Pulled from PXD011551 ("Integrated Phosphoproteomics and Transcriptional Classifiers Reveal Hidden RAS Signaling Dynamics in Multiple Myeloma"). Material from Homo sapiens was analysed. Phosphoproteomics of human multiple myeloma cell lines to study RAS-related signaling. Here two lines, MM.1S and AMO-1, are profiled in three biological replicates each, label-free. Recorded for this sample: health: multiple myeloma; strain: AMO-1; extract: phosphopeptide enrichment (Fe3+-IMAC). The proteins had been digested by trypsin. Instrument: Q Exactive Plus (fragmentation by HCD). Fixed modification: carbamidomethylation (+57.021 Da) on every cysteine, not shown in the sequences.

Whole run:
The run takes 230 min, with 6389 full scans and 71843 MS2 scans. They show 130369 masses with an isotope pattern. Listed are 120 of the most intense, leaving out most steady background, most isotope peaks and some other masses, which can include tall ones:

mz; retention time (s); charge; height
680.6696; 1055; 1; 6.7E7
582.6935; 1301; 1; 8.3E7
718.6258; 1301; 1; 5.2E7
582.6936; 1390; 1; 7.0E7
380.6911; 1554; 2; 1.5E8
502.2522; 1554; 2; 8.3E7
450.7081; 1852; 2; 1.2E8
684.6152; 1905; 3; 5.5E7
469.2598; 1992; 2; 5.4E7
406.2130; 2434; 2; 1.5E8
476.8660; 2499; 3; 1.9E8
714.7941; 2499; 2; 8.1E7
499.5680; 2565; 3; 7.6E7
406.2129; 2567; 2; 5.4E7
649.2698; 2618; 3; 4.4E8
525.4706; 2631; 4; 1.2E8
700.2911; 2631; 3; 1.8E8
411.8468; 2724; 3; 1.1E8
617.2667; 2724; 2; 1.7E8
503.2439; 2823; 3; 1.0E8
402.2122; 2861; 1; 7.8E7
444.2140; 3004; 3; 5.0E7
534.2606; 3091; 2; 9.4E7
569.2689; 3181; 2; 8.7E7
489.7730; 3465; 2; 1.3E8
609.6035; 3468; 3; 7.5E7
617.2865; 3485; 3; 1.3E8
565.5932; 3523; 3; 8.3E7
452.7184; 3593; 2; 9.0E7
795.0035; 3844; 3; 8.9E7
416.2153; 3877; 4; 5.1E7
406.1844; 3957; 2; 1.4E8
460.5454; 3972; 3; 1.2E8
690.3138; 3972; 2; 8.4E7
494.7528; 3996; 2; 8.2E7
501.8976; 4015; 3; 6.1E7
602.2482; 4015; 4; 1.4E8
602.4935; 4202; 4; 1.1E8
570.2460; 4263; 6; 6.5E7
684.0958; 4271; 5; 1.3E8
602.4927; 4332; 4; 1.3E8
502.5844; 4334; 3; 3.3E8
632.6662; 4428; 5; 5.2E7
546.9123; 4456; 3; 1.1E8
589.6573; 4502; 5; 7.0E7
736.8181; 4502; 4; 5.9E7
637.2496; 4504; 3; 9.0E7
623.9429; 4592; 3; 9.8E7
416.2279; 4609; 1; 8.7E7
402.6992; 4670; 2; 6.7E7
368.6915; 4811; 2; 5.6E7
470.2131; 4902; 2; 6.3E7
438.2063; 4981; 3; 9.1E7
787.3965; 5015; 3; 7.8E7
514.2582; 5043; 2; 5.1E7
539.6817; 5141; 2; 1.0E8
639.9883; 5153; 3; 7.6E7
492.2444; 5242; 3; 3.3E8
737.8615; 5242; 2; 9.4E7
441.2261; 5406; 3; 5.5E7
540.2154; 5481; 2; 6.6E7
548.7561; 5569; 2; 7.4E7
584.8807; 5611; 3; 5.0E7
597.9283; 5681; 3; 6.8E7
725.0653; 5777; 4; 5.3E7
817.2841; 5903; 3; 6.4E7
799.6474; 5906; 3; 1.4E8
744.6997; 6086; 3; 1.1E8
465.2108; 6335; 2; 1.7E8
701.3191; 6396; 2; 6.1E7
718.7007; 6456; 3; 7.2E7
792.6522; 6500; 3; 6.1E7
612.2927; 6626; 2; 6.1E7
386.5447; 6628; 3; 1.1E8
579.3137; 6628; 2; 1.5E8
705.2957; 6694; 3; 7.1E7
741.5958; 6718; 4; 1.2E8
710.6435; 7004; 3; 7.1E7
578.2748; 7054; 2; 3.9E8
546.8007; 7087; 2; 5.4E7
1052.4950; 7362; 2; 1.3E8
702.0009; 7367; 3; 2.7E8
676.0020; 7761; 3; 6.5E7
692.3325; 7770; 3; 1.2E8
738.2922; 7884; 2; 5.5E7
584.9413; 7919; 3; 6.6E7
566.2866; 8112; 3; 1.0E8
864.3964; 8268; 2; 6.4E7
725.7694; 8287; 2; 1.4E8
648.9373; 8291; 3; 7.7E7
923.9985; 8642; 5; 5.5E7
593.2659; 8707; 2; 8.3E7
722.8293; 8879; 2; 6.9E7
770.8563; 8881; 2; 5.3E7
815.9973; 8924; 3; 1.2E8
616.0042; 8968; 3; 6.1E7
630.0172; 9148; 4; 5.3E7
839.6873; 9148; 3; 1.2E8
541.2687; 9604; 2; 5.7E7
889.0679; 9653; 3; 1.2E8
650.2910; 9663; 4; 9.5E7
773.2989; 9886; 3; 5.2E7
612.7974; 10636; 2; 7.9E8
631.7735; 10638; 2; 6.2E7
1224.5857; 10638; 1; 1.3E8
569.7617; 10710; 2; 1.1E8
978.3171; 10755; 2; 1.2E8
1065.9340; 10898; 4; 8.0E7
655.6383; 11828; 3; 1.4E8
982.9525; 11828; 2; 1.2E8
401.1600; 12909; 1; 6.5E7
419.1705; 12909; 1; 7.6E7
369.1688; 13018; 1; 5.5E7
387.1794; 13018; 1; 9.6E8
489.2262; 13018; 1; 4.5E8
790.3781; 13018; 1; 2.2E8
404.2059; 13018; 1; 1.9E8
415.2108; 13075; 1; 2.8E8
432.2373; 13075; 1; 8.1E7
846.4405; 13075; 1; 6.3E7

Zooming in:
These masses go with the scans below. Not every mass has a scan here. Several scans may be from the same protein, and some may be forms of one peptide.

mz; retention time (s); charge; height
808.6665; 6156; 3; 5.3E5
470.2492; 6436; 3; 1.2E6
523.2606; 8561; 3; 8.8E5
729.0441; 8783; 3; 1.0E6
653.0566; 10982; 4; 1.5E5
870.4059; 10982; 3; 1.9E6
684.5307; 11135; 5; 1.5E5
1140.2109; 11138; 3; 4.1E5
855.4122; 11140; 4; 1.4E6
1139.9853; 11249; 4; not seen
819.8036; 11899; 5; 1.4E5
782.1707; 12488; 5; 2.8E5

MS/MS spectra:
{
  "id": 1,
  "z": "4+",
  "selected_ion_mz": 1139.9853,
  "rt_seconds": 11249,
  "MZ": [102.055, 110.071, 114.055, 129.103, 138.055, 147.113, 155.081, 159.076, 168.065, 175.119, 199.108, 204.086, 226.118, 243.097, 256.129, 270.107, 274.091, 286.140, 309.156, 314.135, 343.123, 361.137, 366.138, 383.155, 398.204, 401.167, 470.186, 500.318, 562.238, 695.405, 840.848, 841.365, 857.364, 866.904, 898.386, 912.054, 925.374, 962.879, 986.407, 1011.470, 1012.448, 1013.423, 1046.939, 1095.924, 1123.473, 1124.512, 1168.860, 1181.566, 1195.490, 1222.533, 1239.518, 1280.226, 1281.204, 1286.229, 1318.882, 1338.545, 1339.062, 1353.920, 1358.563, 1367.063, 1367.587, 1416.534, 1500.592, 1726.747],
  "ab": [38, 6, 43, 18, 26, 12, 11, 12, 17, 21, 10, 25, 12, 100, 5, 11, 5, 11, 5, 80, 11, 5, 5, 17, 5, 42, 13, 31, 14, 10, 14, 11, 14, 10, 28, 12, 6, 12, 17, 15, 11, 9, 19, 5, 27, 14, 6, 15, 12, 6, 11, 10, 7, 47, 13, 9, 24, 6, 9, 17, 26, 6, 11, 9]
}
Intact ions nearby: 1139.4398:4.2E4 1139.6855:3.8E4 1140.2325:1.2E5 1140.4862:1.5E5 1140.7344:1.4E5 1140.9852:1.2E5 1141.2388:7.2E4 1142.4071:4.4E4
Putative peptide: (ac)-AEASSDPGAEEREELLGPTAQWS(ph)VEDEEEAVHEQCQHER
Conf.: high, 90%
Source protein: Lymphocyte-specific protein 1 (LSP1, P33241)
Fragment annotation: b2 243.097; b3 314.135; b1 114.055; b4 401.167; imm E 102.055; y8 1123.473; y1 175.119; y17-98^2+ 1046.939; y7 986.407; b4-18 383.155; y23-98^2+ 1367.063; y13^2+ 840.848; y6 857.364; y8^2+ 562.238; y33^3+ 1318.882; b5-18 470.186; y15^2+ 962.879; internal PGA 226.118; internal AS 159.076; internal DPG 270.107; internal PG 155.081; y20-98^2+ 1239.518; b14 1500.592; a3 286.140; internal PT 199.108; b16 1726.747; imm H 110.071; y22^3+ 925.374; y9 1222.533; internal GPT 256.129; y17^2+ 1095.924; internal ASSD 361.137; internal PTAQ 398.204

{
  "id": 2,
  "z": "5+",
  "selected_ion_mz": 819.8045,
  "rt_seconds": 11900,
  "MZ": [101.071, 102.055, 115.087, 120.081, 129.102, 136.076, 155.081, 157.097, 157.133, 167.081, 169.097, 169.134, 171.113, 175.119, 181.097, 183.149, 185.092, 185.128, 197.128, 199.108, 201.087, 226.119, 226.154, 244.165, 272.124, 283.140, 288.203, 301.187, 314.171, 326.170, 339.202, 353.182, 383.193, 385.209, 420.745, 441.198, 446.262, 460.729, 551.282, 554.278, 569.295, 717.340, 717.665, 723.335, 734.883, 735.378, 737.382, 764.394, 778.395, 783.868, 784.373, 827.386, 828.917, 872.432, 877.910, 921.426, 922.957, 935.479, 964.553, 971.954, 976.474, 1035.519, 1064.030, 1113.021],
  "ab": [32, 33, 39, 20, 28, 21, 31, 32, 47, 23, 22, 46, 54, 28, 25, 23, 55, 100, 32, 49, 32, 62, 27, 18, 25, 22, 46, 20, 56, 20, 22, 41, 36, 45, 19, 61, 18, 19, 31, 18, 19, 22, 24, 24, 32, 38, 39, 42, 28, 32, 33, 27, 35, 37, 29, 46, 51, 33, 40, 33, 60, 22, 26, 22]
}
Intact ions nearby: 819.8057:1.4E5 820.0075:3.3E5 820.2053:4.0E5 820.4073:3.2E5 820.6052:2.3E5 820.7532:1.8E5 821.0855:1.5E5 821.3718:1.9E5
Putative peptide: LAEAPSPAPTPSPTPVEDLGPQTSTSPGRLS(ph)PDFAEELR
Conf.: high, 90%
Source protein: a variant or close relative of Protein scribble homolog (SCRIB, Q14160)
Fragment annotation: b2 185.128; internal PQ 226.119; internal PVED 441.198; y8 976.474; b3 314.171; internal PS 185.092; internal LG 171.113; y17-98^2+ 922.957; internal PT 199.108; a2 157.133; internal PV-28 169.134; y2 288.203; y16^2+ 921.426; b4 385.209; y6 764.394; internal APSP 353.182; b8 737.382; y13-98^2+ 13C 735.378; y16-98^2+ 872.432; internal PTPS 383.193; y15-98^2+ 828.917; y13^2+ 13C 784.373; b10 935.479; y17^2+ 971.954; imm E 102.055; internal PV 197.128; internal AE 201.087; internal PS-28 157.097; imm Q 101.071; y13-98^2+ 734.883; y13^2+ 783.868; b6-18 551.282; internal GP 155.081; y15^2+ 877.910; y14-98^2+ 778.395; y1 175.119; y14^2+ 827.386; y20-98^2+ 1064.030; internal AEA 272.124; internal PT-18 181.097; y19^3+ 723.335; internal PS-18 167.081; internal GPQ 283.140; y20^2+ 1113.021; internal AP 169.097; y19-98^2+ 1035.519; internal PVE 326.170; imm F 120.081; b6 569.295

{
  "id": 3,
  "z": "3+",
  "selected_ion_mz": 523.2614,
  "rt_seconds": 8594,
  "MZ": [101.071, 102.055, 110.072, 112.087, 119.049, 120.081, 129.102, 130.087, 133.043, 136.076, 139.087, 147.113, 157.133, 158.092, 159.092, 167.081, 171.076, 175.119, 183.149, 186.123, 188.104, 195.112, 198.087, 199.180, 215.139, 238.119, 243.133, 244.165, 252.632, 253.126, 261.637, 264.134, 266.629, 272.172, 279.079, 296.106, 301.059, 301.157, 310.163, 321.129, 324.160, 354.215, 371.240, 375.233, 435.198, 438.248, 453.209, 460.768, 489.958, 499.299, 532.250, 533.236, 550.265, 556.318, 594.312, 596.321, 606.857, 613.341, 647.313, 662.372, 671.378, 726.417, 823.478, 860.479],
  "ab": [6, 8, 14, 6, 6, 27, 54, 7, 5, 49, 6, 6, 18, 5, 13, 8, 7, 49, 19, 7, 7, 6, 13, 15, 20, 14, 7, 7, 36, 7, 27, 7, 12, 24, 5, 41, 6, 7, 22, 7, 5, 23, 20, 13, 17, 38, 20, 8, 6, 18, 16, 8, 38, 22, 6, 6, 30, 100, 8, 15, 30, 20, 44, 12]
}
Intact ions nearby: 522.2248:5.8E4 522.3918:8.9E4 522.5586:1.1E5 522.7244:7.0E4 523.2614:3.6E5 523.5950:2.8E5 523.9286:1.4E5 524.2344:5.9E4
Putative peptide: QS(ph)PASPPPLGGGAPVR
Conf.: low, 55%
Alternatives: QSPAS(ph)PPPLGGGAPVR (low, 40%)
Source protein: Protein scribble homolog (SCRIB, Q14160)
Fragment annotation, assuming the first: y7 613.341; y1 175.119; y9 823.478; b6-98 550.265; y3-17 354.215; y6 556.318; y3 371.240; b5-98 453.209; y5 499.299; b2-98 198.087; y10^2+ 460.768; b7-98 647.313; y3^2+ 186.123; a1 101.071; imm R-17 112.087; y1-17 158.092

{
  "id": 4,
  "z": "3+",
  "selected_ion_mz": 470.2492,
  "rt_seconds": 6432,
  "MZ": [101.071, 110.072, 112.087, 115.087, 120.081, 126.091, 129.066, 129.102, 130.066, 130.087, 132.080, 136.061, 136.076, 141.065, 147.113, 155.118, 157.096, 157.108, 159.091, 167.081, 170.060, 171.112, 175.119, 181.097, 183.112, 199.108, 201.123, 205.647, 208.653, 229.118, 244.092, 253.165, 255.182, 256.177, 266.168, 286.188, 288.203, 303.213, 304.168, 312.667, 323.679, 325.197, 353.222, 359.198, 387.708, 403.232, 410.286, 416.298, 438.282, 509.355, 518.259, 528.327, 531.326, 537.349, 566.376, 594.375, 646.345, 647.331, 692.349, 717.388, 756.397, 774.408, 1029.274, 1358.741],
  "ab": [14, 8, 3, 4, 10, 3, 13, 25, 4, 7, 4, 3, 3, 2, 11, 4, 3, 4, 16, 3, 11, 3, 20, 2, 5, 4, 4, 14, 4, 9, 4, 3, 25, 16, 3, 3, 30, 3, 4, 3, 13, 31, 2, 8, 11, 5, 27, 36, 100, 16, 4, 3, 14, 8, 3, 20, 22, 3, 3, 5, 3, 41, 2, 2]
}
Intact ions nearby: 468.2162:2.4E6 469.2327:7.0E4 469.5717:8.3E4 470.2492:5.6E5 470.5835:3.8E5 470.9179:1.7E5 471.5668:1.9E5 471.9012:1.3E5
Putative peptide: RVS(ph)LVGADDLRK
Conf.: very high, 99%
Source protein: Protein scribble homolog (SCRIB, Q14160)
Fragment annotation: b4-98 438.282; y7 774.408; y3 416.298; b3-98 325.197; y1-18 129.102; y5 646.345; b6-98 594.375; b2 256.177; internal GA-28 101.071; y4 531.326; y5^2+ 323.679; internal GA 129.066; y7^2+ 387.708; y1 147.113; b2-17^2+ 120.081; internal DL 229.118; y6^2+ 359.198; b5-98 537.349; y1-17 130.087; y6 717.388; internal DL-28 201.123; y3^2+ 208.653; internal GAD 244.092; y4^2+ 266.168; y7-18 756.397; imm R-17 112.087; y2-17 286.188; b6 692.349; y2 303.213; internal VG 157.096

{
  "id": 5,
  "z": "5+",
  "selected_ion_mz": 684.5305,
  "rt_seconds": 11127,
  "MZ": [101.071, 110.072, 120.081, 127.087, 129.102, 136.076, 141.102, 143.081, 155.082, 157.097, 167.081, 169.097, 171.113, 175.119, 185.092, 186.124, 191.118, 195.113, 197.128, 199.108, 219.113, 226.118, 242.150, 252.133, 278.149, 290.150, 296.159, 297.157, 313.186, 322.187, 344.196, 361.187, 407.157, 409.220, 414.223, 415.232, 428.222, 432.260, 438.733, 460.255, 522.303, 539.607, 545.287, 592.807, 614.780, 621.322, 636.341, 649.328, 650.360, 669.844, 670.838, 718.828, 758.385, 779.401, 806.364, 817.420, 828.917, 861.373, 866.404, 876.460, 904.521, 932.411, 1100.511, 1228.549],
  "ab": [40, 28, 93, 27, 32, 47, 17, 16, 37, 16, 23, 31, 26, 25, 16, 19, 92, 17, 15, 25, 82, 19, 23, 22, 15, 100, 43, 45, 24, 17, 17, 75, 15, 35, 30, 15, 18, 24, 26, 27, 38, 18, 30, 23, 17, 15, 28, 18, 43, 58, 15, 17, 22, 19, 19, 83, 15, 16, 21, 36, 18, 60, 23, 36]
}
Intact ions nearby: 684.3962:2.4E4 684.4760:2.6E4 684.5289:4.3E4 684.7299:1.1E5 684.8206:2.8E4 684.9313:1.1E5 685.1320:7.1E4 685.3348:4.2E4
Putative peptide: AFAAVPTSHPPEDAPAQPPTPGPAAS(ph)PEQLSFR
Conf.: high, 90%
Source protein: Protein scribble homolog (SCRIB, Q14160)
Fragment annotation: b3 290.150; imm F 120.081; a2 191.118; y16-98^2+ 817.420; b2 219.113; b4 361.187; y13-98^2+ 669.844; internal PAQ 297.157; y5 650.360; internal PPT 296.159; imm Q 101.071; y4 522.303; internal PG 155.082; y7 876.460; y3 409.220; internal AP 169.097; imm H 110.072; internal PG-28 127.087; b5 460.255; internal AV 171.113; y7^2+ 438.733; y1 175.119; internal PT 199.108; a5 432.260; y11-98^2+ 592.807; internal QL 242.150; internal PGP 252.133; y16^2+ 866.404; y6 779.401; internal QP 226.118; y13^2+ 718.828; internal PP 195.113; internal AP-28 141.102; y2 322.187; internal AA 143.081; internal VP 197.128; internal PPT-18 278.149; y12-98^2+ 621.322

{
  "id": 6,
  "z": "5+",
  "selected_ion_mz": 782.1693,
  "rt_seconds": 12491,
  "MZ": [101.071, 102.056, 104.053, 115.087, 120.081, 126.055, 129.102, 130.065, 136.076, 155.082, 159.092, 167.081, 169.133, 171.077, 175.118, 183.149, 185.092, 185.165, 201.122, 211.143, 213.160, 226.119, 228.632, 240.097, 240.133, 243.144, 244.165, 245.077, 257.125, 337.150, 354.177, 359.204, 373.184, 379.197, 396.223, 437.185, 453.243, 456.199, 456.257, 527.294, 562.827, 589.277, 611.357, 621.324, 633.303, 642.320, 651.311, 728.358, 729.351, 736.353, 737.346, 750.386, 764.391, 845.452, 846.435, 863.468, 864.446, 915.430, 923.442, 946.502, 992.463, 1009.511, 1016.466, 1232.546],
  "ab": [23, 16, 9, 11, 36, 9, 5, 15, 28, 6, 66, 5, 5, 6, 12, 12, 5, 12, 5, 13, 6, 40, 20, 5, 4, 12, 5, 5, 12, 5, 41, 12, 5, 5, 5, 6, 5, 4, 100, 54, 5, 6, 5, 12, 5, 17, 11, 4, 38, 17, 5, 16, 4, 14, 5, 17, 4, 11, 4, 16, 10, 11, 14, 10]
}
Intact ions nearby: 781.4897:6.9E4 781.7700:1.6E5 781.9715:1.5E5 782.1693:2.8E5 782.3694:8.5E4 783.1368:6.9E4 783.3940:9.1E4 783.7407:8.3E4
Putative peptide: VLTCYLLPQQPPPSLEDAGQQGS(ph)LSETWSDAPPSR picked at isotope +2
Conf.: moderate, 70%
Alternatives: VLTCYLLPQQPPPSLEDAGQQGSLS(ph)ETWSDAPPSR picked at isotope +2 (very low, 10%); VLTCYLLPQQPPPS(ph)LEDAGQQGSLSETWSDAPPSR picked at isotope +2 (very low, 5%)
Source protein: Protein scribble homolog (SCRIB, Q14160)
Fragment annotation, assuming the first: y4 456.257; imm W 159.092; y5 527.294; internal PQQ 354.177; internal PQ 226.119; y7 729.351; imm Y 136.076; imm Q 101.071; y4^2+ 228.632; y6 642.320; y14-98^2+ 736.353; b7 863.468; b6 750.386; imm E 102.056; b7-18 845.452; internal LP 211.143; y3 359.204; y1 175.118; a2 185.165; internal QQ 257.125; internal LP-28 183.149; internal PPPSLE 621.324; y8 915.430; y11 1232.546; b2 213.160; internal CYL 437.185; internal PS 185.092; internal PS-18 167.081; internal SL 201.122; internal ED 245.077; internal PPPS 379.197

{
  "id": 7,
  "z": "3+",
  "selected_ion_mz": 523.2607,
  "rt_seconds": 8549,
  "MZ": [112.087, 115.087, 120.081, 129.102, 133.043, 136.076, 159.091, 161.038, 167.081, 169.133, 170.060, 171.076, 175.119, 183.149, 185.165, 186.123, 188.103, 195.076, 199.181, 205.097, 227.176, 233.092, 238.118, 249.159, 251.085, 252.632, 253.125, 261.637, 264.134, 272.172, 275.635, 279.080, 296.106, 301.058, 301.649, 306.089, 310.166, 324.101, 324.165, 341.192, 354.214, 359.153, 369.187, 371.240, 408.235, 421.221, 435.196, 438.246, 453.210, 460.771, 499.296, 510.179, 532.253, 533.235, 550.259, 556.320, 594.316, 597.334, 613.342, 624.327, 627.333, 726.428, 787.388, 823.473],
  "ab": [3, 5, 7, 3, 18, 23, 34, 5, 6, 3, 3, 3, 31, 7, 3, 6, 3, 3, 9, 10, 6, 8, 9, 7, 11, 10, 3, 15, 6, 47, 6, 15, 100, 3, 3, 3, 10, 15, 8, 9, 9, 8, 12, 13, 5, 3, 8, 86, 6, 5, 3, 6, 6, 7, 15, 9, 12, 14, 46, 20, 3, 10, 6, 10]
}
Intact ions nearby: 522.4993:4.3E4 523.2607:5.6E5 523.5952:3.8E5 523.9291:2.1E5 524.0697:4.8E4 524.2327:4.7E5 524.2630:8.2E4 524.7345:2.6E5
Putative peptide: QSPAS(ph)PPPLGGGAPVR
Conf.: moderate, 70%
Alternatives: QS(ph)PASPPPLGGGAPVR (very low, 25%)
Source protein: Protein scribble homolog (SCRIB, Q14160)
Fragment annotation, assuming the first: y7 613.342; y1 175.119; b6-98 550.259; y3 371.240; y9 823.473; y8 726.428; y6 556.320; y3-17 354.214; y3^2+ 186.123; b5-98 453.210; y10^2+ 460.771; y5 499.296; a2 188.103; imm R-17 112.087

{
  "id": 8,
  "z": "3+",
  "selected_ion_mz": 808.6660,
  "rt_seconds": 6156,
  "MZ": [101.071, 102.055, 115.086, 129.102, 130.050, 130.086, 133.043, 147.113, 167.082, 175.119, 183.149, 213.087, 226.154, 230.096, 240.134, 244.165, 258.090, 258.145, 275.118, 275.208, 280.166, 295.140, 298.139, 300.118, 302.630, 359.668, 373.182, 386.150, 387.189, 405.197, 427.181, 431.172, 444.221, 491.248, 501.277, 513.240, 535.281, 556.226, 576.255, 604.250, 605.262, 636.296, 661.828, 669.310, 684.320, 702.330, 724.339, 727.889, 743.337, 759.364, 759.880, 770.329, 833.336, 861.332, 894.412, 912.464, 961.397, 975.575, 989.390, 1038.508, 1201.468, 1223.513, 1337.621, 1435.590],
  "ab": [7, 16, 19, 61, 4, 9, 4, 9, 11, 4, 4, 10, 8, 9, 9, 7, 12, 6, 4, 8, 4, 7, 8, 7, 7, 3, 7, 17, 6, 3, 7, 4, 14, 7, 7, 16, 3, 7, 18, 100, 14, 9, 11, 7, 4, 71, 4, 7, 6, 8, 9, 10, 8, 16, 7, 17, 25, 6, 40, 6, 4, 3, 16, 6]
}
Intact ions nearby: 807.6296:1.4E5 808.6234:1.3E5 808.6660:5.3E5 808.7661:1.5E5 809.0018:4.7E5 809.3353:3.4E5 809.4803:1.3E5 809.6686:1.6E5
Putative peptide: RSEACPCQPDSGS(ph)PLPAEEEK
Conf.: very high, 98%
Source protein: Protein scribble homolog (SCRIB, Q14160)
Fragment annotation: b5 604.250; y6 702.330; y1-18 129.102; b8 989.390; a8 961.397; a5 576.255; internal PCQ 386.150; y8 912.464; y13-98 1337.621; b7 861.332; imm E 102.055; b4 444.221; internal CP 258.090; internal PD 213.087; y1-17 130.086; y1 147.113; internal CP-28 230.096; a7 833.336; internal PAE 298.139; y13-98^2+ 669.310; internal PDS 300.118; internal PAEE 427.181; imm Q 101.071; b5^2+ 302.630; y9-98^2+ 491.248; internal PAEEE 556.226; b3 373.182; y3-18 387.189; y2-18 258.145; y13 1435.590; y10-98 1038.508; b10 1201.468; imm C(cam) 133.043; y6-18 684.320; b7^2+ 431.172; y11 1223.513; y3 405.197

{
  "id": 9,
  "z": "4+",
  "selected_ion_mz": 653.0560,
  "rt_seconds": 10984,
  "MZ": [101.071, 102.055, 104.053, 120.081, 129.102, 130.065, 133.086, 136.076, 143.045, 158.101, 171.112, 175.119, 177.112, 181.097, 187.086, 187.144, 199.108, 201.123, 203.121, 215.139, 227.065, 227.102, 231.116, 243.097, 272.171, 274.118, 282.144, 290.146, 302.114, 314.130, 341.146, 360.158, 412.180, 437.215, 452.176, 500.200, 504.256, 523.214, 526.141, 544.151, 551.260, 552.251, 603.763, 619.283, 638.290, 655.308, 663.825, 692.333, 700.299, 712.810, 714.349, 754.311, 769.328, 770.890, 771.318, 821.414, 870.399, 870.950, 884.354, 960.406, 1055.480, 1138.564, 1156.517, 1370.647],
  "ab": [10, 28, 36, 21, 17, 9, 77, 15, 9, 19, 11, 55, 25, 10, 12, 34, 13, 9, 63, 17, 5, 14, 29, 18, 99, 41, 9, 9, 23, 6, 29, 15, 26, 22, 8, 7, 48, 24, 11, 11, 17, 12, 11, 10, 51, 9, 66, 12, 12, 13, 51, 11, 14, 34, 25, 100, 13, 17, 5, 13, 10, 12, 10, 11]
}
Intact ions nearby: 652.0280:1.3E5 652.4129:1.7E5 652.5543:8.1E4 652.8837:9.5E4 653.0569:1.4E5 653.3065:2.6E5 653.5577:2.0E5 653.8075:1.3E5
Putative peptide: MVEPENAVTITPLRPEDDYS(ph)PR
Conf.: very high, 99%
Source protein: Protein scribble homolog (SCRIB, Q14160)
Fragment annotation: y14-98^2+ 821.414; y2 272.171; y11-98^2+ 663.825; a2 203.121; y1 175.119; y12-98^2+ 714.349; y4-98 504.256; imm M 104.053; internal TI-28 187.144; y13-98^2+ 770.890; internal PEN 341.146; b2 231.116; imm E 102.055; internal PENA 412.180; y15-98^2+ 870.950; internal TI 215.139; b3 360.158; imm Y 136.076; internal EP 227.102; internal TP 199.108; y11^2+ 712.810; y8-98 960.406; b8 870.399; b6 700.299; b7-17 754.311; internal AV 171.112; y5-98 619.283; internal TP-18 181.097; internal VT 201.123

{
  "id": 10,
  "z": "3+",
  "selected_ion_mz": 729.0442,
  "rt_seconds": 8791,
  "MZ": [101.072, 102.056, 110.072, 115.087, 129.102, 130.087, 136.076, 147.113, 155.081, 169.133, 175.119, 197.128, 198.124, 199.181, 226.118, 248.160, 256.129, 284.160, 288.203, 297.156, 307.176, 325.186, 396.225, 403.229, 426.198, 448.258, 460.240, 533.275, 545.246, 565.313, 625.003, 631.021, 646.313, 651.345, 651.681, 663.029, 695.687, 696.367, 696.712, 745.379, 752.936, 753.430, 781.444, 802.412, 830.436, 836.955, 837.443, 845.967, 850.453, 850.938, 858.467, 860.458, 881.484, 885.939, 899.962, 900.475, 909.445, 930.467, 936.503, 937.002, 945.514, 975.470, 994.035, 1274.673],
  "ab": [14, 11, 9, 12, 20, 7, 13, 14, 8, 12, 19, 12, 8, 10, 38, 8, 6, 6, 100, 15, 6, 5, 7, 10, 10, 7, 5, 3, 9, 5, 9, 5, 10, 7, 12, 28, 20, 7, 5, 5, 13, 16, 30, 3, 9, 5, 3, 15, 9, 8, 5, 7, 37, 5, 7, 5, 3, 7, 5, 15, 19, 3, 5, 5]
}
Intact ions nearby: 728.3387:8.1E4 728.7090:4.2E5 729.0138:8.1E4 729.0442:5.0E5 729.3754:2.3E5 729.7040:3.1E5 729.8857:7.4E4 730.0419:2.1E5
Putative peptide: VPQAEGPPKRVS(ph)LVGADDLR picked at isotope +1
Conf.: very high, 99%
Source protein: Protein scribble homolog (SCRIB, Q14160)
Fragment annotation: y2 288.203; internal PQ 226.118; y17-98^2+ 881.484; y15-98^2+ 781.444; y19^3+ 695.687; y1 175.119; y18-98^2+ 945.514; internal PQA 297.156; y16-98^2+ 845.967; imm Q 101.072; y14-98^2+ 752.936; b2 197.128; a2 169.133; imm E 102.056; internal PQAE 426.198; y3 403.229; y6 646.313; y15^2+ 830.436; internal GP 155.081; internal PQ-28 198.124; y17^2+ 930.467; b4 396.225; b3-18 307.176; y8 858.467; b3 325.186; y19-98^2+ 994.035; y7 745.379; y16-18^2+ 885.939

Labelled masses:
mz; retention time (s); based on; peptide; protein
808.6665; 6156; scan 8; RSEACPCQPDSGS(ph)PLPAEEEK; SCRIB
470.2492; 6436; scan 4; RVS(ph)LVGADDLRK; SCRIB
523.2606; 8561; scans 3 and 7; QSPAS(ph)PPPLGGGAPVR (site uncertain); SCRIB
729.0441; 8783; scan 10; VPQAEGPPKRVS(ph)LVGADDLR picked at isotope +1; SCRIB
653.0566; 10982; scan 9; MVEPENAVTITPLRPEDDYS(ph)PR; SCRIB
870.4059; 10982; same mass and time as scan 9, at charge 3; MVEPENAVTITPLRPEDDYS(ph)PR; SCRIB
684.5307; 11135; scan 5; AFAAVPTSHPPEDAPAQPPTPGPAAS(ph)PEQLSFR; SCRIB
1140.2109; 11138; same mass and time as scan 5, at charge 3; AFAAVPTSHPPEDAPAQPPTPGPAAS(ph)PEQLSFR; SCRIB
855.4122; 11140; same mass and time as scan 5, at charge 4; AFAAVPTSHPPEDAPAQPPTPGPAAS(ph)PEQLSFR; SCRIB
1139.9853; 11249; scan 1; (ac)-AEASSDPGAEEREELLGPTAQWS(ph)VEDEEEAVHEQCQHER; LSP1
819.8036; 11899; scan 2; LAEAPSPAPTPSPTPVEDLGPQTSTSPGRLS(ph)PDFAEELR; a variant or close relative of SCRIB
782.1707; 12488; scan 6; VLTCYLLPQQPPPSLEDAGQQGS(ph)LSETWSDAPPSR picked at isotope +2 (site uncertain); SCRIB

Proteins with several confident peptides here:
- Scans 2, 3, 4, 5, 6, 7, 8, 9 and 10: 8 peptides of Protein scribble homolog (SCRIB, Q14160) or of its close relatives.